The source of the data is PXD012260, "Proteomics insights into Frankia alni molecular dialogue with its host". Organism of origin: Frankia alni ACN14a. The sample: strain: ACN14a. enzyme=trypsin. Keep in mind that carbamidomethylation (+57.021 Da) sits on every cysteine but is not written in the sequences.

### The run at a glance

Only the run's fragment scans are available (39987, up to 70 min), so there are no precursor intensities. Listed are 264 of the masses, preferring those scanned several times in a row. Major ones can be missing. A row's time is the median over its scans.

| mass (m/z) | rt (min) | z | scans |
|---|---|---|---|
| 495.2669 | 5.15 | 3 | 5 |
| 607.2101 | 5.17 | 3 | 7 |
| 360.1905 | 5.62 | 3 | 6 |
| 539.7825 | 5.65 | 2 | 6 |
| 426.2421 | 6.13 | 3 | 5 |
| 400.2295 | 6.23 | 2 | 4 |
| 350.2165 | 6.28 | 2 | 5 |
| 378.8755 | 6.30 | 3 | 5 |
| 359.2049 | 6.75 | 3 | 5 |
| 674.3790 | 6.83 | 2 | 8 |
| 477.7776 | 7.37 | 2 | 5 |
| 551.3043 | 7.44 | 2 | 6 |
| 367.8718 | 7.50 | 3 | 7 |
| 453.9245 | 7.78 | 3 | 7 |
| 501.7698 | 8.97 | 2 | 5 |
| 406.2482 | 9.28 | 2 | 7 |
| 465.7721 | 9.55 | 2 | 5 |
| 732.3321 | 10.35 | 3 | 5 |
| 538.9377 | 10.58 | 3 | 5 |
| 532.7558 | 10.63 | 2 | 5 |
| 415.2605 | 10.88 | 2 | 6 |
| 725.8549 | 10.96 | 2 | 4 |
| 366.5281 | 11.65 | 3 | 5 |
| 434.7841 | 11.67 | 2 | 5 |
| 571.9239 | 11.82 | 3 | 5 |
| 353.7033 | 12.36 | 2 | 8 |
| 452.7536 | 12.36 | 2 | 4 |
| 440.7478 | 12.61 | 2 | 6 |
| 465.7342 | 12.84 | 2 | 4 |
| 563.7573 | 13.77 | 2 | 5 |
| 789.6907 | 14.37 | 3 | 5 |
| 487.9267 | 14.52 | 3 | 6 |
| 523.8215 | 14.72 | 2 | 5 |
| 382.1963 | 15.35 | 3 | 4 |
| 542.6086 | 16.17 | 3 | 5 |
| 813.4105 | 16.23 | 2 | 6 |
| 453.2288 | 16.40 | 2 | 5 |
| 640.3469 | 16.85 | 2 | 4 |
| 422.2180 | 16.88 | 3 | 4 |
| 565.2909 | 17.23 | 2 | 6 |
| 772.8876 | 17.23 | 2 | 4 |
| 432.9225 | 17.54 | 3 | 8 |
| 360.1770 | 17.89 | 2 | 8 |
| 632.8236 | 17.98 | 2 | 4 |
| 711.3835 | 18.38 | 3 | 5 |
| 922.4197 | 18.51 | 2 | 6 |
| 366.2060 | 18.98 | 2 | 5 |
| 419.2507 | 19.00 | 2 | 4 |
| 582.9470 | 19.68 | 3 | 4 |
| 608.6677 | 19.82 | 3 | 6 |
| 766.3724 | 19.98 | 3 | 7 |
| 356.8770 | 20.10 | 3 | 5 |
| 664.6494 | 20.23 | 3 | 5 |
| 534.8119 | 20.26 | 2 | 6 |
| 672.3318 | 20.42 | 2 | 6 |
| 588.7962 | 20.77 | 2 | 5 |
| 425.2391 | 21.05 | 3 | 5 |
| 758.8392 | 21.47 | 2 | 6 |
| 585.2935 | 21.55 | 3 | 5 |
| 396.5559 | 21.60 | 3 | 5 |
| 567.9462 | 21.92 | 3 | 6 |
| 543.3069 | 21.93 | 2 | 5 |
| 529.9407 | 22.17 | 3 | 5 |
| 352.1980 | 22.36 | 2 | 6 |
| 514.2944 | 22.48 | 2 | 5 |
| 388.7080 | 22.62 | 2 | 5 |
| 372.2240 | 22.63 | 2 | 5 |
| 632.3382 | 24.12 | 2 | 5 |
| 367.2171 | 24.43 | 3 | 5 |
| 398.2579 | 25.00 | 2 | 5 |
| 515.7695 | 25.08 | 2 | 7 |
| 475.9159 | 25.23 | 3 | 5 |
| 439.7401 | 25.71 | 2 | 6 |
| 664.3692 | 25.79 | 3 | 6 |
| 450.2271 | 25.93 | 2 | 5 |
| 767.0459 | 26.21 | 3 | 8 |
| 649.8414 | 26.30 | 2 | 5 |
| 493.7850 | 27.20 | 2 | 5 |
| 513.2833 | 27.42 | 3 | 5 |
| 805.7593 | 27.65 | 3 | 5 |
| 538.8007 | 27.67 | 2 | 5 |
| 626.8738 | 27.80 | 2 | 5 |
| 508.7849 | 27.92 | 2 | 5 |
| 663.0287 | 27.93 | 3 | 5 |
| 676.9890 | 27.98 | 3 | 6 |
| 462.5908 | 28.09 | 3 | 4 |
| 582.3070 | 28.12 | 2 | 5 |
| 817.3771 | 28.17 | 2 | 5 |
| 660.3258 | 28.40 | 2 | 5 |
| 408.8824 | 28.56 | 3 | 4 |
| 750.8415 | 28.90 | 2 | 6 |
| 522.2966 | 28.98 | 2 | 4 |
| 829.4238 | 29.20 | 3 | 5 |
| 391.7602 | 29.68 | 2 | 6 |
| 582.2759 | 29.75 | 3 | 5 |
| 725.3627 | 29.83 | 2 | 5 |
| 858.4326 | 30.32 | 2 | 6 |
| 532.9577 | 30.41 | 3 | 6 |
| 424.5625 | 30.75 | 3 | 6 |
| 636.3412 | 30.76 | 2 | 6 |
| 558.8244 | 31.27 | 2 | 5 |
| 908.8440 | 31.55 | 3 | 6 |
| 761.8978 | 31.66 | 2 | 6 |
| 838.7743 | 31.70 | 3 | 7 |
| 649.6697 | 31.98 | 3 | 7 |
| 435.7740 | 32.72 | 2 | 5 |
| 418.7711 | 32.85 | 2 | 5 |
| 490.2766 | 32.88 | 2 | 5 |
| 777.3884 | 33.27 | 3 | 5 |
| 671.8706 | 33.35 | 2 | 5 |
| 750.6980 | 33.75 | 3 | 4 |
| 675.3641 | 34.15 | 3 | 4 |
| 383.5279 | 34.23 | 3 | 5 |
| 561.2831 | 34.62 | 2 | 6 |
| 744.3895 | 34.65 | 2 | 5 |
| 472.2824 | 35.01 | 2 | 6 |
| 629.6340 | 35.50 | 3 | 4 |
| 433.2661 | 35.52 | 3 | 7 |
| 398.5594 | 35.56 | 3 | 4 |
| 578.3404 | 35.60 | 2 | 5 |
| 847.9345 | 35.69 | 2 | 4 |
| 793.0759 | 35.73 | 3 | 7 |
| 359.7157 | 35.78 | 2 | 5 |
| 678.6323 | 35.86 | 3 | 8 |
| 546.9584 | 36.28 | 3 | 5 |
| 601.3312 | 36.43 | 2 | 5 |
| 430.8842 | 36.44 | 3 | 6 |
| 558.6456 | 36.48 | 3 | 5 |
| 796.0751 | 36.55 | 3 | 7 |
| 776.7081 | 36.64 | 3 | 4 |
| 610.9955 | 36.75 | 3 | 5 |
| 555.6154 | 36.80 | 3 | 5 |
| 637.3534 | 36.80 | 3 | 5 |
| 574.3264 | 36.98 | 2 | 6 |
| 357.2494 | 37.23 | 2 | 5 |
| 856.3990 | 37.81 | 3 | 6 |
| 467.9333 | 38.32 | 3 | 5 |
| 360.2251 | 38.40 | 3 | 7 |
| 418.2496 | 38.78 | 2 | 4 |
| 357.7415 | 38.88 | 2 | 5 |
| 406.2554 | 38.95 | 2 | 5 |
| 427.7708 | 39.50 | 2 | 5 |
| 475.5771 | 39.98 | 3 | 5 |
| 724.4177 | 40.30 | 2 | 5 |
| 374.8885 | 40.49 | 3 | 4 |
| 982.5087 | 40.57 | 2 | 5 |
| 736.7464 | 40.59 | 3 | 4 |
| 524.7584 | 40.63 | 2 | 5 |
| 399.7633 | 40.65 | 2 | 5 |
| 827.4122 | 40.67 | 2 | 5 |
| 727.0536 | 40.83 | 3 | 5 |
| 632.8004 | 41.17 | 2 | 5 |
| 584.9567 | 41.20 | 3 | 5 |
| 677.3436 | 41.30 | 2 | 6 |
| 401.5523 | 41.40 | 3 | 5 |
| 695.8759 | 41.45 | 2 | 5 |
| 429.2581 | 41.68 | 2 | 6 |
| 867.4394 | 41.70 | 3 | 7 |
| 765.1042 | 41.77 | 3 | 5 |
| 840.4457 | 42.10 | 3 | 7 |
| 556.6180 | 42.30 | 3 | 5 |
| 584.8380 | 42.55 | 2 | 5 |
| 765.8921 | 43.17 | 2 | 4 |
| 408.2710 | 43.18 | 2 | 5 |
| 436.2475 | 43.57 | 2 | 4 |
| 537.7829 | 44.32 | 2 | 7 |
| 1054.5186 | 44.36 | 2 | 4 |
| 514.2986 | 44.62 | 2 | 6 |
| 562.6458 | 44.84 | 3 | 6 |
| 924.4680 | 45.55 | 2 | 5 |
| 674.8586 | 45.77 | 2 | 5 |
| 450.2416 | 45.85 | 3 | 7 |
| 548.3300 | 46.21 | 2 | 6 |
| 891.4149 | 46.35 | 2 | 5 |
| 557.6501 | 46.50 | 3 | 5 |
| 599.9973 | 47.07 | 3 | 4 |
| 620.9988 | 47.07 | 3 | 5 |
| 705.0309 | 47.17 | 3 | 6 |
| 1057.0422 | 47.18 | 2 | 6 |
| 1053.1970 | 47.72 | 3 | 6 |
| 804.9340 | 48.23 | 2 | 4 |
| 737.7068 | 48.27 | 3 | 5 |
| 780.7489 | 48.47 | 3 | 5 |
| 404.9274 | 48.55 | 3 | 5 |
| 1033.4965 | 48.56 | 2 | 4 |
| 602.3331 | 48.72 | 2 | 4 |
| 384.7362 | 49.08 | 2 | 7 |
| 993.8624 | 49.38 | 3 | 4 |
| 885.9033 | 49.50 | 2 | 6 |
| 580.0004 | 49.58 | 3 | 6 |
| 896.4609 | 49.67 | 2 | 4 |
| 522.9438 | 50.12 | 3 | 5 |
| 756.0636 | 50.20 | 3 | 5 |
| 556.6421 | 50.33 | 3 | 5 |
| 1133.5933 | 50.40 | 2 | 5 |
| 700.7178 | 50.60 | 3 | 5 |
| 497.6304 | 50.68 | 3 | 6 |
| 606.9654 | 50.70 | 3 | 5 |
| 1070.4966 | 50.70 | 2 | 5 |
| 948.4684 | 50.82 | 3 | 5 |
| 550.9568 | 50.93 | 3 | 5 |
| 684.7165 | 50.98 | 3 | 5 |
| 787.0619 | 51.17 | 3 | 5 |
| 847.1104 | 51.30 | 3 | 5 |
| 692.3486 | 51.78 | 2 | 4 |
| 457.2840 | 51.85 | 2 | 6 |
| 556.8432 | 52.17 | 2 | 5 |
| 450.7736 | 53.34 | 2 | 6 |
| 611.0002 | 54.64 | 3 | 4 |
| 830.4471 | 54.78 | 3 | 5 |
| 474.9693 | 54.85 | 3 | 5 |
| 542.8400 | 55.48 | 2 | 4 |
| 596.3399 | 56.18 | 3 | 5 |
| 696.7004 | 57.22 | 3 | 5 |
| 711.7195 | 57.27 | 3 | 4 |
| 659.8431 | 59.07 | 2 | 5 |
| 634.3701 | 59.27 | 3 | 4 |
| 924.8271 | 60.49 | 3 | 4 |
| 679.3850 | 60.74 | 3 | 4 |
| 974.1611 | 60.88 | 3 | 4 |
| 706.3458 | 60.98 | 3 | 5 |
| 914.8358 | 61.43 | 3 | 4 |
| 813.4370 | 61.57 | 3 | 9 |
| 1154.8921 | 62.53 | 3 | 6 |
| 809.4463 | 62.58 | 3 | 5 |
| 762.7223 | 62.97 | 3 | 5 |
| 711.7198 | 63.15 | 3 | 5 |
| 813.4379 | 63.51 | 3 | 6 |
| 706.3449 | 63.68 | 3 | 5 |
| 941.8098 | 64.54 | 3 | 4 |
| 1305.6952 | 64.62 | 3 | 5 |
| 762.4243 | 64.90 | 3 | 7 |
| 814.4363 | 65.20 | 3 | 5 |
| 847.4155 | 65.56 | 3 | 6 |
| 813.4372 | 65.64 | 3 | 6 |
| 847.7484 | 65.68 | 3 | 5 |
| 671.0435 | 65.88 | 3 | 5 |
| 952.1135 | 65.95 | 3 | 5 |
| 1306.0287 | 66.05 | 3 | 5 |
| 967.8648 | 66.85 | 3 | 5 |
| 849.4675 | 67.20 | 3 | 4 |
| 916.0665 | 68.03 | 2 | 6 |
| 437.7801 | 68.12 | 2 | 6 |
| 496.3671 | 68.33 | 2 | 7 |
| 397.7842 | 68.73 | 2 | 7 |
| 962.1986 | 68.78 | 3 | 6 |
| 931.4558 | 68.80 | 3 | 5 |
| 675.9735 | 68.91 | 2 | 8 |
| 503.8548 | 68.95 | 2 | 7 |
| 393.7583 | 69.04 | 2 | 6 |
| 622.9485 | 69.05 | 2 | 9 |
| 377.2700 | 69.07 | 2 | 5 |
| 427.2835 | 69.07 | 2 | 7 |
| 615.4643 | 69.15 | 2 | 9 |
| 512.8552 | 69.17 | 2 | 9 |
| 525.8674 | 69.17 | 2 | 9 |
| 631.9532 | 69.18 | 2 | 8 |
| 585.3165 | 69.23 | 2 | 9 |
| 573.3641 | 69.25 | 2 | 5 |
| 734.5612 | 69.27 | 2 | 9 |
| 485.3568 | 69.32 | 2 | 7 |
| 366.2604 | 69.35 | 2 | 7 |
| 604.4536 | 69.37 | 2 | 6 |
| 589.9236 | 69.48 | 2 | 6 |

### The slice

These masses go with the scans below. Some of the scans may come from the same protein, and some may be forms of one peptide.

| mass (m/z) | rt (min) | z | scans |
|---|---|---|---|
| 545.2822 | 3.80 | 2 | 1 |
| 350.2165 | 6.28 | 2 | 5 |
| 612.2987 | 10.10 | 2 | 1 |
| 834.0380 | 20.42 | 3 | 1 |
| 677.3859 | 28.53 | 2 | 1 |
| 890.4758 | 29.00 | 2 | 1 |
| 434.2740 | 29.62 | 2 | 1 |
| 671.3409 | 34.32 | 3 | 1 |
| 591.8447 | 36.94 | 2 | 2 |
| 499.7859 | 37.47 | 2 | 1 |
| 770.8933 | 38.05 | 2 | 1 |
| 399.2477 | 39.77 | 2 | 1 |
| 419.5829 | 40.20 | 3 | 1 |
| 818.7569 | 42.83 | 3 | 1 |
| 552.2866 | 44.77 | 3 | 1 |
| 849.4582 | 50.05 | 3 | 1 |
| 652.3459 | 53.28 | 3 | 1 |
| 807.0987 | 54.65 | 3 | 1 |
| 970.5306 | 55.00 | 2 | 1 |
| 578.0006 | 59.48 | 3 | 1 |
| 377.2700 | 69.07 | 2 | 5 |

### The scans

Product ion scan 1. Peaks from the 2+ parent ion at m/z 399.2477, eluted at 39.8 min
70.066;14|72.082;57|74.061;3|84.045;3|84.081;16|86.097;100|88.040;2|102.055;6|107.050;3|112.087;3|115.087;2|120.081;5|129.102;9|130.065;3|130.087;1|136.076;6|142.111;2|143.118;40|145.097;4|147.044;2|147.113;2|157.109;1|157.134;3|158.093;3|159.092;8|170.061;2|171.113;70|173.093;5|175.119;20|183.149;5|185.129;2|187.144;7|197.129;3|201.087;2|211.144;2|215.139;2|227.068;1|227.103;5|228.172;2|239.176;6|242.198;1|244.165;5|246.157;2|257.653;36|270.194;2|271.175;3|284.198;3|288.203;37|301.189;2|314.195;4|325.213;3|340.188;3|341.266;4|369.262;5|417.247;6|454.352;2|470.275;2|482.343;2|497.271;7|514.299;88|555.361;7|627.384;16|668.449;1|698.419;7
Best match: VALPELR (99%)
Peak identities:
imm. P: 70.07
imm. V: 72.08
imm. E-H2O: 84.05
imm. L/I: 86.10
imm. E: 102.06
imm. R-NH3: 112.09
a2: 143.12
y1-H2O: 157.11
int(AL-CO): 157.13
y1-NH3: 158.09
b2: 171.11
y1: 175.12
int(LP-CO): 183.15
int(AL): 185.13
int(LP): 211.14
int(PE): 227.10
y4²⁺: 257.65
y2-H2O: 270.19
y2-NH3: 271.18
b3: 284.20
y2: 288.20
y5²⁺: 314.20
int(LPE): 340.19
y3: 417.25
y4-NH3: 497.27
y4: 514.30
y5: 627.38
y6: 698.42

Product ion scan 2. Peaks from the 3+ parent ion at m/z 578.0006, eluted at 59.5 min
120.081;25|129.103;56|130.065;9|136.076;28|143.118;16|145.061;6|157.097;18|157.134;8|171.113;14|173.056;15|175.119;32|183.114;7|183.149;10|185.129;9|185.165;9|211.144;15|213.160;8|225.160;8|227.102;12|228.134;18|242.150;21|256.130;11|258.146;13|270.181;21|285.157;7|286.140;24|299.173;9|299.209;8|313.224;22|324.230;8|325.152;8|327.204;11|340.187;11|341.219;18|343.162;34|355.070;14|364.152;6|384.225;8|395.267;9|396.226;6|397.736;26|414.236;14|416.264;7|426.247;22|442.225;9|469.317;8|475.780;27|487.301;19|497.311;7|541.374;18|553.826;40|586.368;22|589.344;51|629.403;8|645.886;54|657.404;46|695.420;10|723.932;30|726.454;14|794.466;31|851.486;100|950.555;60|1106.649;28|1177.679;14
Best match: DGLGVLAGVVGHAVAQLR (99%)
Peak identities:
int(GV-CO): 129.10
int(GL-CO): 143.12
a2: 145.06
int(GV): 157.10
int(LA-CO): 157.13
int(GL): 171.11
b2: 173.06
y1: 175.12
int(LA): 185.13
int(VL-CO): 185.17
int(VL): 213.16
int(GLG): 228.13
int(QL): 242.15
a3: 258.15
int(LGV): 270.18
b3: 286.14
int(VAQ): 299.17
b4-H2O: 325.15
int(GLGV): 327.20
int(GVLA): 341.22
b4: 343.16
y7²⁺: 397.74
a5: 414.24
y3: 416.26
y8²⁺: 426.25
b5: 442.23
y9²⁺: 475.78
y4: 487.30
y11²⁺: 553.83
y5: 586.37
y12²⁺: 589.34
y13²⁺: 645.89
y6: 657.40
y14²⁺: 695.42
y15²⁺: 723.93
y7: 794.47
y8: 851.49
y9: 950.56
y11: 1106.65
y12: 1177.68

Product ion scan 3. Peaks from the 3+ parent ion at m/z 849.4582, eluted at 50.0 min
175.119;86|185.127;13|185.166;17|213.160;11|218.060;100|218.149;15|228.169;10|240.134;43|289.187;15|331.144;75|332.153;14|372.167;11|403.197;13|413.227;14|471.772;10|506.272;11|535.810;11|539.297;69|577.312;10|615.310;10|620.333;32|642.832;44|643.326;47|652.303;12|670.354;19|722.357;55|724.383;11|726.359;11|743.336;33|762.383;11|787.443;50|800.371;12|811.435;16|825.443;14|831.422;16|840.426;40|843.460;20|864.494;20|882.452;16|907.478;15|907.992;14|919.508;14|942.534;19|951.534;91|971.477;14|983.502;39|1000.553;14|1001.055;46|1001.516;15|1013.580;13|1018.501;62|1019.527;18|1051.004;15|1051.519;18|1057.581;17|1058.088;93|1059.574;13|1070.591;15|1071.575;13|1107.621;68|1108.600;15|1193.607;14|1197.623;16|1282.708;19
Best match: RIGFVAAQVAGAGGTAVCAPIAPYAR isolated at M+2 (80%)
Peak identities:
y1: 175.12
b9²⁺: 471.77
y4: 506.27
b11²⁺: 535.81
y5: 577.31
b15-NH3²⁺: 670.35
y7: 787.44
b9: 942.53
b10: 1013.58
y9: 1018.50
b23-H2O²⁺: 1059.57
b11: 1070.59

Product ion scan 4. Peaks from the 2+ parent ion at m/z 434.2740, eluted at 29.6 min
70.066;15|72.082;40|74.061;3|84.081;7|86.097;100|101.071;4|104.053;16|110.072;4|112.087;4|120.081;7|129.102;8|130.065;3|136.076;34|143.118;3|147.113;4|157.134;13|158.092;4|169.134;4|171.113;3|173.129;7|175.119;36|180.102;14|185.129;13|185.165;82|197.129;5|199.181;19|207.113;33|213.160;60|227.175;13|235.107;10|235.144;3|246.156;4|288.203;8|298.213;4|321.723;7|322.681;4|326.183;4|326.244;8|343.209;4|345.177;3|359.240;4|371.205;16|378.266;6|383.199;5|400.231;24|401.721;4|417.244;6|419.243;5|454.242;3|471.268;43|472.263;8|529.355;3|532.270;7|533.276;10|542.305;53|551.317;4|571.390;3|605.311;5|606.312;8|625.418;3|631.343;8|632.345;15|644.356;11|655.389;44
Best match: VLLAAGPAR (99%)
Peak identities:
imm. P: 70.07
imm. V: 72.08
imm. L/I: 86.10
imm. R-NH3: 112.09
int(LA-CO): 157.13
y1-NH3: 158.09
y1: 175.12
int(LA): 185.13
a2: 185.17
int(LL-CO): 199.18
b2: 213.16
int(LL): 227.18
y2: 246.16
int(LLA): 298.21
y3-NH3: 326.18
b3: 326.24
y3: 343.21
y4: 400.23
y5-NH3: 454.24
y5: 471.27
y6: 542.31
y7: 655.39

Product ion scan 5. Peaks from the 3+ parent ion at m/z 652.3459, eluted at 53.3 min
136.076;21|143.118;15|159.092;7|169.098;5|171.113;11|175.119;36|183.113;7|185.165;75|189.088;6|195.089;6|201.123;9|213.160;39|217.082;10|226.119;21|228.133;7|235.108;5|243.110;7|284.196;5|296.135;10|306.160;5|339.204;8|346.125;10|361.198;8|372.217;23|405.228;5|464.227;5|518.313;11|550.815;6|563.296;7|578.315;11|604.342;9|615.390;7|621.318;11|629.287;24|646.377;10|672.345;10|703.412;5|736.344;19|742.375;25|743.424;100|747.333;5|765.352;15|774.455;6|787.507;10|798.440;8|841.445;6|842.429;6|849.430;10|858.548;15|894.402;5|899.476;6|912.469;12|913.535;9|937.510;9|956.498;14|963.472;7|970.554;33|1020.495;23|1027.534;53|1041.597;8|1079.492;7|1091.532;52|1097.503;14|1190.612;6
Best match: GHTPAVSDFAGGLPQIVMR isolated at M+2 (90%)
Peak identities:
y1: 175.12
b2: 195.09
int(GGL): 228.13
b3: 296.14
y2: 306.16
int(LPQ): 339.20
y6²⁺: 372.22
y3: 405.23
b5: 464.23
y4: 518.31
b6: 563.30
y5: 646.38
y6: 743.42
b8: 765.35
y8: 913.54
y9: 970.55
y10: 1041.60
b12-H2O: 1079.49
b12: 1097.50

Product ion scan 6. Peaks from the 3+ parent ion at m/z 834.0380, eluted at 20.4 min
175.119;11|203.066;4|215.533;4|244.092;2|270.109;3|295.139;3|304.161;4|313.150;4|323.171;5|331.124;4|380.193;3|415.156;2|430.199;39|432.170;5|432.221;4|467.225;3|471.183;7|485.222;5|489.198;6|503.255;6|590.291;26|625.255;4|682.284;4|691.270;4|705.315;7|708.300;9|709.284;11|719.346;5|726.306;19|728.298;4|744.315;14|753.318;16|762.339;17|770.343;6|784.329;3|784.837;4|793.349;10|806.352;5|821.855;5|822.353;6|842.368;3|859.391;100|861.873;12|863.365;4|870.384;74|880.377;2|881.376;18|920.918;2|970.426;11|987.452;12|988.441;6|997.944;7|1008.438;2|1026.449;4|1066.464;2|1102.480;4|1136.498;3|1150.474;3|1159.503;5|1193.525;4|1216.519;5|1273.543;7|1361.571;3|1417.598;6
Best match: unknown

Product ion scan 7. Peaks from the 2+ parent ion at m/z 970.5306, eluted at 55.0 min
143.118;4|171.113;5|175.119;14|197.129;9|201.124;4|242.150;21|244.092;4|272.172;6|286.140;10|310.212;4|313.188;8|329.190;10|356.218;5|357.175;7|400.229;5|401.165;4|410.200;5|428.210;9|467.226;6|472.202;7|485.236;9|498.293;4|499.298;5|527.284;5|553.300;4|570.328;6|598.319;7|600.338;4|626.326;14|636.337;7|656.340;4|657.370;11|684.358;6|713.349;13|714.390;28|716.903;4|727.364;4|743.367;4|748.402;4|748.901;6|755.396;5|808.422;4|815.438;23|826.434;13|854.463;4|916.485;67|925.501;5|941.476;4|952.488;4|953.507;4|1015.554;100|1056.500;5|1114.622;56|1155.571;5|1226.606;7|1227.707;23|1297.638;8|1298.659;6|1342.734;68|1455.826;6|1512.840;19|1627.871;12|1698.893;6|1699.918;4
Best match: AAVADGIDLVVTTGGTGLGPR (99%)
Peak identities:
int(AV-CO): 143.12
int(AV): 171.11
y1: 175.12
int(VT): 201.12
b3: 242.15
int(ADG): 244.09
y2: 272.17
int(VAD): 286.14
b4: 313.19
y3: 329.19
int(AVAD): 357.18
int(DGID): 401.17
b5-H2O: 410.20
b5: 428.21
b6-H2O: 467.23
b6: 485.24
y5: 499.30
a7: 570.33
b7: 598.32
y7: 657.37
b8: 713.35
y8: 714.39
b9-H2O: 808.42
y9: 815.44
b9: 826.43
y10: 916.49
b10: 925.50
y11: 1015.55
y12: 1114.62
y13: 1227.71
y14: 1342.73
y15: 1455.83
y16: 1512.84
y17: 1627.87
y18: 1698.89

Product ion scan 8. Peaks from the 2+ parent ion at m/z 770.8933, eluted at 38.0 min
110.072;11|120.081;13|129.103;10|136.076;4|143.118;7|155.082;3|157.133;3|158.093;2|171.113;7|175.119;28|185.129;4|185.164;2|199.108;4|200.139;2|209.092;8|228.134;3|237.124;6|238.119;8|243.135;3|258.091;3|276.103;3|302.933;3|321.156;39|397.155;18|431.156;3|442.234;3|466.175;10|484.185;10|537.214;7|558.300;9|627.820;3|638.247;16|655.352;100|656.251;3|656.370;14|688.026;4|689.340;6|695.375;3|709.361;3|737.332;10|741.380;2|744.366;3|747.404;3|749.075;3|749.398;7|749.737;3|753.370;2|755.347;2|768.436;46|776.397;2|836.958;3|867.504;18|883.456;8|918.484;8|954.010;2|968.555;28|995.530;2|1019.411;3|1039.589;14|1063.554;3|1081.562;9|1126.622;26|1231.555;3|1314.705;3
Best match: EPGMSATVLPPAGGTR (99%)
Peak identities:
int(PG): 155.08
y1-NH3: 158.09
y1: 175.12
a2: 199.11
b2-H2O: 209.09
int(GMS-H2O): 258.09
int(GMS): 276.10
b4-H2O: 397.16
b5-H2O: 484.19
y6: 558.30
y7: 655.35
y8: 768.44
y9: 867.50
y10: 968.56
y11: 1039.59
y12: 1126.62

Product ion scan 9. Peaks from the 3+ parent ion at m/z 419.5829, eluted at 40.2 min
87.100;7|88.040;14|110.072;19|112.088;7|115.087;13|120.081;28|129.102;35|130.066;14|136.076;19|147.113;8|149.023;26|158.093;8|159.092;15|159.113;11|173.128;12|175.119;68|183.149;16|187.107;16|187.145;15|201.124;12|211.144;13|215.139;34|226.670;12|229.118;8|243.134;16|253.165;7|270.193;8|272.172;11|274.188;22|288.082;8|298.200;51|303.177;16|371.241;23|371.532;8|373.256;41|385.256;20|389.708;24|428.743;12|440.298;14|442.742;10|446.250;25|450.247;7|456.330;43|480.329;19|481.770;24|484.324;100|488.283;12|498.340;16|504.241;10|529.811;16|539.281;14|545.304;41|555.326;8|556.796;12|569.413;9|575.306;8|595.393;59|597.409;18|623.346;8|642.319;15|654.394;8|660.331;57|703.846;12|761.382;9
Best match: RITLLDGDVVR (99%)
Peak identities:
imm. D: 88.04
imm. R-NH3: 112.09
y1-NH3: 158.09
y1: 175.12
b2-NH3: 253.17
b2: 270.19
y2: 274.19
int(DGD): 288.08
b3: 371.24
y3: 373.26
b8²⁺: 442.74
a4: 456.33
b4: 484.32
y4: 488.28
y5: 545.30
a5: 569.41
b5: 597.41
y6-H2O: 642.32
y6: 660.33

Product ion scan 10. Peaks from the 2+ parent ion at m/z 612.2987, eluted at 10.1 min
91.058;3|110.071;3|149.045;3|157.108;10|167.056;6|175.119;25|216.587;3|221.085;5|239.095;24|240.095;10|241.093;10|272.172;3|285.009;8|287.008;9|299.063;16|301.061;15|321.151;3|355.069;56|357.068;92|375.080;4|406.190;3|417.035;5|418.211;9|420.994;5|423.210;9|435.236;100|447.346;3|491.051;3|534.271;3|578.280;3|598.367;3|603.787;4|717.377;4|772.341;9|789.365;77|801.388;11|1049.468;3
Best match: RHEPGPDPYR (90%)
Peak identities:
imm. H: 110.07
y1-H2O: 157.11
y1: 175.12
y2-NH3: 321.15
y3-NH3: 418.21
b3: 423.21
y3: 435.24
p-NH3²⁺: 603.79
b7-NH3: 772.34
b7: 789.37
y7: 801.39
b9: 1049.47

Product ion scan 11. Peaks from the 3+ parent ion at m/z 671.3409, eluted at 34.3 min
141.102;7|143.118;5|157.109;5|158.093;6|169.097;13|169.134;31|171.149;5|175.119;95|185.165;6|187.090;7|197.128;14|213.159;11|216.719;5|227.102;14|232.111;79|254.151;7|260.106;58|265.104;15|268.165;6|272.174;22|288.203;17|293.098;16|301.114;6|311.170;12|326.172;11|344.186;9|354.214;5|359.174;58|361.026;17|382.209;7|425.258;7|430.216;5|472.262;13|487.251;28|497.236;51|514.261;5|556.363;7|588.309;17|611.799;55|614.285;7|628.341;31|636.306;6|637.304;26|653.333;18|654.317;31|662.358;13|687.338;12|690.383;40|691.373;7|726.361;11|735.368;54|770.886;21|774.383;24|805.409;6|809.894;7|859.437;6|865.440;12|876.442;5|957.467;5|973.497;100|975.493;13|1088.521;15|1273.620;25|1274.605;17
Best match: CVVLAPVGGADPADAGHHLR (99%)
Peak identities:
int(AP-CO): 141.10
y1-H2O: 157.11
y1-NH3: 158.09
int(AP): 169.10
int(PV-CO): 169.13
y1: 175.12
int(VL-CO): 185.17
int(PV): 197.13
int(VL): 213.16
a2: 232.11
int(PVG): 254.15
b2: 260.11
int(APV): 268.17
y2: 288.20
int(GGAD): 301.11
int(PVGG): 311.17
b3: 359.17
int(PVGGA): 382.21
y3: 425.26
y8-NH3²⁺: 430.22
b4: 472.26
y9²⁺: 487.25
int(PVGGAD): 497.24
y13²⁺: 637.30
y6: 690.38
y15-H2O²⁺: 726.36
y15²⁺: 735.37
y16²⁺: 770.89
y7: 805.41
y8: 876.44
y9: 973.50
y10: 1088.52
y13: 1273.62

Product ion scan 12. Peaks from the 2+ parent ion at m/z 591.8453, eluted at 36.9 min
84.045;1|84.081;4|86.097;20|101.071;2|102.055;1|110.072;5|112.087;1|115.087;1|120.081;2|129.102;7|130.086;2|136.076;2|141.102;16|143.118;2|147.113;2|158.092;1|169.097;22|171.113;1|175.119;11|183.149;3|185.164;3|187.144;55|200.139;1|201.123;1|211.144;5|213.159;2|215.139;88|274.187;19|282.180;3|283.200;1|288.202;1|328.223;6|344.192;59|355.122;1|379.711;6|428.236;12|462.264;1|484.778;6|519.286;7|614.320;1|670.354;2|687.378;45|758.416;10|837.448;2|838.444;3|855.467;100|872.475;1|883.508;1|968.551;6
Best match: TLLPAPAGSTVR (99%)
Peak identities:
imm. L/I: 86.10
imm. R-NH3: 112.09
int(PA-CO): 141.10
y1-NH3: 158.09
int(PA): 169.10
y1: 175.12
int(LP-CO): 183.15
a2: 187.14
int(TV): 201.12
int(LP): 211.14
b2: 215.14
y2: 274.19
int(LPA): 282.18
b3: 328.22
y7²⁺: 344.19
y8²⁺: 379.71
y9²⁺: 428.24
y4: 462.26
y10²⁺: 484.78
y5: 519.29
y7-NH3: 670.35
y7: 687.38
y8: 758.42
y9-H2O: 837.45
y9-NH3: 838.44
y9: 855.47
y10: 968.55

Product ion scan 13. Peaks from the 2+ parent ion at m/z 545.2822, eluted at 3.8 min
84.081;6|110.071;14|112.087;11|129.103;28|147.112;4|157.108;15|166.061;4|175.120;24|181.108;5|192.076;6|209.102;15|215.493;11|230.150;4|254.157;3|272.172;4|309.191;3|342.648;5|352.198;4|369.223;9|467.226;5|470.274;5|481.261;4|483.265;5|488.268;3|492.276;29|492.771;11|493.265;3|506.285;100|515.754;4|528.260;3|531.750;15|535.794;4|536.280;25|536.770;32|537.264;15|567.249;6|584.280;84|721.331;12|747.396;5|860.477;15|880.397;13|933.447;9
Best match: RPGTGDHPPR (99%)
Peak identities:
imm. H: 110.07
imm. R-NH3: 112.09
y1-H2O: 157.11
y1: 175.12
b2: 254.16
y2: 272.17
y3-NH3: 352.20
y3: 369.22
y9²⁺: 467.23
y4-H2O: 488.27
y4: 506.29
p-H2O²⁺: 536.28
p-NH3²⁺: 536.77
b6-NH3: 567.25
b6: 584.28
b7: 721.33
y9: 933.45

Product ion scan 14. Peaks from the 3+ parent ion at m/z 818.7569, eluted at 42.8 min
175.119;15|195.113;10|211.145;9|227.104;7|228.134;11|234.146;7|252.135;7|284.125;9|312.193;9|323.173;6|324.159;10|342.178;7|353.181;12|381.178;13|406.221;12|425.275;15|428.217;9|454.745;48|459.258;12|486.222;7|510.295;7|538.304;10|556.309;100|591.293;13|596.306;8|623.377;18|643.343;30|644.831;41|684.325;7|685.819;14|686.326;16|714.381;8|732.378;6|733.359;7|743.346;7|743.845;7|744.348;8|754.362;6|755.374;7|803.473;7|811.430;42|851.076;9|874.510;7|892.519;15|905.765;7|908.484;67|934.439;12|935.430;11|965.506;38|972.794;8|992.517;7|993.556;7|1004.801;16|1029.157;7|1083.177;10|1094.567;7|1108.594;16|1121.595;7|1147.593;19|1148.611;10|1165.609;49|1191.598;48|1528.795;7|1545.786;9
Best match: LPLTPTPTATDGPPEGPPASPPQSK isolated at M+1 (99%)
Peak identities:
int(PP): 195.11
b2: 211.15
int(PE): 227.10
y2: 234.15
int(GPP): 252.14
int(PEG): 284.13
int(PLT): 312.19
int(PPQ): 323.17
int(PPAS): 353.18
int(GPPE): 381.18
y8²⁺: 406.22
b4: 425.28
y9²⁺: 454.75
y4: 459.26
int(PTATD): 486.22
int(PLTPT): 510.30
y5-H2O: 538.30
y5: 556.31
y12²⁺: 596.31
b6: 623.38
y6: 643.34
y13²⁺: 644.83
y7: 714.38
b8-H2O: 803.47
y8: 811.43
b9-H2O: 874.51
b9: 892.52
y9: 908.48
y10: 965.51
b10: 993.56
b11: 1108.59
b12-H2O: 1147.59
b12: 1165.61
y12: 1191.60
b16: 1545.79

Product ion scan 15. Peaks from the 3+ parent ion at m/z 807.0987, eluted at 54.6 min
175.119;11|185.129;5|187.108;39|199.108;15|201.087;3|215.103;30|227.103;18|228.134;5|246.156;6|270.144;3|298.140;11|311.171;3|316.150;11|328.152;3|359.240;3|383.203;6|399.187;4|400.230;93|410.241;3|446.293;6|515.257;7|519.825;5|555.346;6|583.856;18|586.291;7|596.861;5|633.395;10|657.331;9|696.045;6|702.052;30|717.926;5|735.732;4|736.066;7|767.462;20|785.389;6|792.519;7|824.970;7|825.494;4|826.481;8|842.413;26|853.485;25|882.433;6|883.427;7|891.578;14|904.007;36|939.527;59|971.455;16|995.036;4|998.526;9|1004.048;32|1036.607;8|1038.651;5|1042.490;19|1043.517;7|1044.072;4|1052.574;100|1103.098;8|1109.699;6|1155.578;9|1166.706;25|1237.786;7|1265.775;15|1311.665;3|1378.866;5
Best match: DVTPEATGDVIERPIPGLAEALR (99%)
Peak identities:
y1: 175.12
int(LA): 185.13
a2: 187.11
int(TP): 199.11
int(EA): 201.09
b2: 215.10
int(PE): 227.10
b3-H2O: 298.14
b3: 316.15
int(TPE): 328.15
y3: 359.24
int(ERP): 383.20
int(TPEA): 399.19
y11²⁺: 596.86
y20³⁺: 702.05
y13²⁺: 717.93
y21³⁺: 735.73
y21³⁺ isotope: 736.07
y14²⁺: 767.46
y15²⁺: 824.97
y8: 826.48
y16²⁺: 853.49
y17²⁺: 904.01
y18²⁺: 939.53
y19-H2O²⁺: 995.04
y19²⁺: 1004.05
y10: 1036.61
y20²⁺: 1052.57
y21²⁺: 1103.10

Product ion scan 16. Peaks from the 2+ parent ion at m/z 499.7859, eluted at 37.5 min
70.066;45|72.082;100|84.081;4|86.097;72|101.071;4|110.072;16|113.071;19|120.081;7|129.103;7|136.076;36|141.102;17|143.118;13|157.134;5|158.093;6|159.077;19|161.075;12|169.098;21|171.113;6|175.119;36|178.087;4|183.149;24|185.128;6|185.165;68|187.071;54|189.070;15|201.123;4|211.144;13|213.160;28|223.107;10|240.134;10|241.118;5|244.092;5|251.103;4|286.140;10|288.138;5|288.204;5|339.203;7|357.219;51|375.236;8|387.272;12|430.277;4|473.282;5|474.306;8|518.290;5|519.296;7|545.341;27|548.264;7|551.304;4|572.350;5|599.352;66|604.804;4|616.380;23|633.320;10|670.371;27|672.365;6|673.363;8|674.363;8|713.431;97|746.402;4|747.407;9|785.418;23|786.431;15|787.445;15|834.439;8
Best match: DAVPAAVLSR (99%)
Peak identities:
imm. P: 70.07
imm. V: 72.08
imm. L/I: 86.10
int(PA-CO): 141.10
int(AV-CO): 143.12
y1-NH3: 158.09
a2: 159.08
int(PA): 169.10
int(AV): 171.11
y1: 175.12
int(VL-CO): 185.17
b2: 187.07
int(LS): 201.12
int(VL): 213.16
int(PAA): 240.13
b3: 286.14
int(AVPA): 339.20
y7²⁺: 357.22
y3: 375.24
y4: 474.31
y5: 545.34
y6-NH3: 599.35
y6: 616.38
y7: 713.43

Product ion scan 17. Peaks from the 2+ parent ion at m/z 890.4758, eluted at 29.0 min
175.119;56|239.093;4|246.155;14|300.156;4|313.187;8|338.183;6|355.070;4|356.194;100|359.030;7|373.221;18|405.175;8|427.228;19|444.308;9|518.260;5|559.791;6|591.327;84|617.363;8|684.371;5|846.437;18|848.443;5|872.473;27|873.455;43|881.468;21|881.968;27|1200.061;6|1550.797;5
Best match: unknown

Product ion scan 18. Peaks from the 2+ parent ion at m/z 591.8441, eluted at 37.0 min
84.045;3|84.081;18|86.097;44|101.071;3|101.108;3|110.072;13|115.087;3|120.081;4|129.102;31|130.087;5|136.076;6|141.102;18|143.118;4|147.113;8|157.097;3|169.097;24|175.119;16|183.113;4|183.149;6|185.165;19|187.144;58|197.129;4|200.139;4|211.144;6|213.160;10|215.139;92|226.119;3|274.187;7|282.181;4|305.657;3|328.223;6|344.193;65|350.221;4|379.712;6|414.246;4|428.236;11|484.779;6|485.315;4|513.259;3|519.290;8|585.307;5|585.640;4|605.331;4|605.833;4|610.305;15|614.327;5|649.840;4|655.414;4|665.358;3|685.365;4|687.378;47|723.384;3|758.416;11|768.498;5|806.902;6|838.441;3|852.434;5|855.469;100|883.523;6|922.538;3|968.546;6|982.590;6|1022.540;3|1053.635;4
Same precursor as scan 12 and at about the same time. Shared peaks include that scan's y7, y7²⁺, y8, y8²⁺, y9, y9²⁺, y10 and y10²⁺.
Best match: TLLPAPAGSTVR (99%)
Peak identities:
imm. L/I: 86.10
int(PA-CO): 141.10
int(PA): 169.10
y1: 175.12
int(LP-CO): 183.15
a2: 187.14
b2-H2O: 197.13
int(LP): 211.14
b2: 215.14
int(PAG): 226.12
y2: 274.19
int(LPA): 282.18
b3: 328.22
y7²⁺: 344.19
y8²⁺: 379.71
y9²⁺: 428.24
y10²⁺: 484.78
y5: 519.29
y7: 687.38
y8: 758.42
y9-NH3: 838.44
y9: 855.47
y10: 968.55

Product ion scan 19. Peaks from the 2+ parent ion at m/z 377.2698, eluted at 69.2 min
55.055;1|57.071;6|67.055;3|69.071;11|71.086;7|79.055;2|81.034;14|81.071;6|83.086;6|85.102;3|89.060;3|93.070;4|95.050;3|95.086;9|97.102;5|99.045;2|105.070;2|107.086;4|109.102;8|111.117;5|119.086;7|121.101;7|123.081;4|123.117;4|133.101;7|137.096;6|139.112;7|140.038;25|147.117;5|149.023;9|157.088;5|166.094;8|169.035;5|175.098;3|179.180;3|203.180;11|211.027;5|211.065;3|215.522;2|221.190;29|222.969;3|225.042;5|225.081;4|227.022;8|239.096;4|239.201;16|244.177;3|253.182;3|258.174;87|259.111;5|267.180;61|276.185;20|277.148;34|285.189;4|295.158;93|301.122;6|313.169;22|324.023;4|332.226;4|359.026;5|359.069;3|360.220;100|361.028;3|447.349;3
Best match: not identified

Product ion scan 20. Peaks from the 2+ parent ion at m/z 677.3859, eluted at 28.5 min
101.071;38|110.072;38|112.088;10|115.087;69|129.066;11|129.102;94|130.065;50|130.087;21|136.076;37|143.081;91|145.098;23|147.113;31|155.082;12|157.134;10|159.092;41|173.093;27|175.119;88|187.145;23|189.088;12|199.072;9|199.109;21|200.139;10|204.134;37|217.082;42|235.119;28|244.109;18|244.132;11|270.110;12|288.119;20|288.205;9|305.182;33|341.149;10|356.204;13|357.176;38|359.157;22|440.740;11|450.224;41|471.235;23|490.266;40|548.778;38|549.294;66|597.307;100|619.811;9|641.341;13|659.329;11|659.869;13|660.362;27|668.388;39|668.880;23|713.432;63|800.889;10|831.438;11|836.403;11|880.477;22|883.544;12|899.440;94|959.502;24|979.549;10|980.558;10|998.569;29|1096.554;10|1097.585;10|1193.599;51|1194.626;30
Relative to scan 16, this peptide measures about 355.20 Da heavier. The peaks in common include scan 16's y1 and y7. Shifted by that mass: scan 16's b3 to 641.34 (b7 here).
Best match: AAGRDAVPAAVLSR (99%)
Peak identities:
imm. R-NH3: 112.09
a2: 115.09
b2: 143.08
y1: 175.12
b4: 356.20
b10²⁺: 440.74
b5: 471.24
b11²⁺: 490.27
b7: 641.34
p-H2O²⁺: 668.39
p-NH3²⁺: 668.88
y7: 713.43
b10: 880.48
y9: 883.54
b11: 979.55
y10-H2O: 980.56
y10: 998.57
Probably co-isolated: AATDAGWYPHQNQVGQTGK [z=3] - y1 147.11, y2 204.13, b3 244.13, y3 305.18, b4 359.16, y8 831.44, y9 959.50, y10 1096.55

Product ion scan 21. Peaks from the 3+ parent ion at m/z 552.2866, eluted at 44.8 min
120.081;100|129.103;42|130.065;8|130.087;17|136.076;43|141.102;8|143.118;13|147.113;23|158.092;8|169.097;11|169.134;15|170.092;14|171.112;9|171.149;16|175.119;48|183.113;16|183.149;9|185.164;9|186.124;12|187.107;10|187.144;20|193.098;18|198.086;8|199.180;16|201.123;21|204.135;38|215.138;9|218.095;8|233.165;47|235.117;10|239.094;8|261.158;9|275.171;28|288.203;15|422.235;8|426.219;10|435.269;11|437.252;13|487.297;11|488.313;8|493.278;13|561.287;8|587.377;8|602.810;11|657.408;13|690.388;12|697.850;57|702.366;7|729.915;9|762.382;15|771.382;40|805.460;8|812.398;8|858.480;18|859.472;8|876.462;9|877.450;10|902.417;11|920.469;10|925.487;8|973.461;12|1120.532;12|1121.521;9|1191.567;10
Best match: IFTDRLSEAEAFAGK (99%)
Peak identities:
imm. F: 120.08
y1-H2O: 129.10
y1-NH3: 130.09
y1: 147.11
y2-H2O: 186.12
y2-NH3: 187.11
y2: 204.14
a2: 233.17
b2: 261.16
y3: 275.17
y4: 422.24
y5: 493.28
y13²⁺: 697.85
y14-H2O²⁺: 762.38
y14²⁺: 771.38

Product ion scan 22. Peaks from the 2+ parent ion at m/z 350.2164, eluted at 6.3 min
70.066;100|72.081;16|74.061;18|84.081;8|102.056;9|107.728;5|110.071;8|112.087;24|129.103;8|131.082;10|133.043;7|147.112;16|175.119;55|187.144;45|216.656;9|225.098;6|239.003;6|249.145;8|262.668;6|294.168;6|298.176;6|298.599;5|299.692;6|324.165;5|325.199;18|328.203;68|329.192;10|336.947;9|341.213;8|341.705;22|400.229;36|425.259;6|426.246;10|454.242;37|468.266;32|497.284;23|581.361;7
Best match: none found

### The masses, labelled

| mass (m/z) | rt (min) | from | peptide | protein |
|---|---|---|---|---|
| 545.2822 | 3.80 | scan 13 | RPGTGDHPPR | cysC |
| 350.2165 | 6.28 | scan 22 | unlabelled | - |
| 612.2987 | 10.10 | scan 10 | RHEPGPDPYR | cysC |
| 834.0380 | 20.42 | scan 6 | unlabelled | - |
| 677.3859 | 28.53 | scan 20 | AAGRDAVPAAVLSR | moaB |
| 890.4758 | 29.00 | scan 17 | unlabelled | - |
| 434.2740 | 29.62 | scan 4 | VLLAAGPAR | DUF3090 domain-containing protein (Q0RLV5) |
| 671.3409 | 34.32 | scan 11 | CVVLAPVGGADPADAGHHLR | cysC |
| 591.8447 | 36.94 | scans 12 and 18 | TLLPAPAGSTVR | cysC |
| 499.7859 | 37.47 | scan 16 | DAVPAAVLSR | moaB |
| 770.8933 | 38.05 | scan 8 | EPGMSATVLPPAGGTR | cysC |
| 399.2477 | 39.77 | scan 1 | VALPELR | Orc1-like AAA ATPase domain-containing protein (Q0RC87) |
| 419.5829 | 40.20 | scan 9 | RITLLDGDVVR | cysC |
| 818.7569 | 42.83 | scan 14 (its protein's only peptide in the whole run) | LPLTPTPTATDGPPEGPPASPPQSK isolated at M+1 | histidine kinase (Q0RPC3) (rests on one peptide) |
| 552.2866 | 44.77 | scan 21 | IFTDRLSEAEAFAGK | Orc1-like AAA ATPase domain-containing protein (Q0RC87) |
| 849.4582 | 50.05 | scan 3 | RIGFVAAQVAGAGGTAVCAPIAPYAR isolated at M+2 (uncertain) | cysC, if the peptide is right |
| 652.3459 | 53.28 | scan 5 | GHTPAVSDFAGGLPQIVMR isolated at M+2 | Orc1-like AAA ATPase domain-containing protein (Q0RC87) |
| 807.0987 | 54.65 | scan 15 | DVTPEATGDVIERPIPGLAEALR | moaB |
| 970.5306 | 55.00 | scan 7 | AAVADGIDLVVTTGGTGLGPR | moaB |
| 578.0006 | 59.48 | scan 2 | DGLGVLAGVVGHAVAQLR | moaB |
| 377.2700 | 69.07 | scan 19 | unlabelled | - |

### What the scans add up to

- Scans 1, 5 and 21: 3 peptides of Orc1-like AAA ATPase domain-containing protein (FRAAL6317, Q0RC87). These scans cover residues 22-36, 383-401 and 430-436 of its 874 residues.
- Scans 2, 7, 15, 16 and 20: 5 peptides of Molybdenum cofactor biosynthesis protein (moaB, Q0RC13). These scans cover residues 48-105 and 128-145 of its 171 residues.
- Scans 8, 9, 10, 11, 12, 13 and 18: 6 peptides of adenylyl-sulfate kinase (cysC, Q0RNY1). These scans cover residues 128-139, 211-230, 270-289, 310-325 and 495-505 of its 642 residues. Scan 3 may belong here too.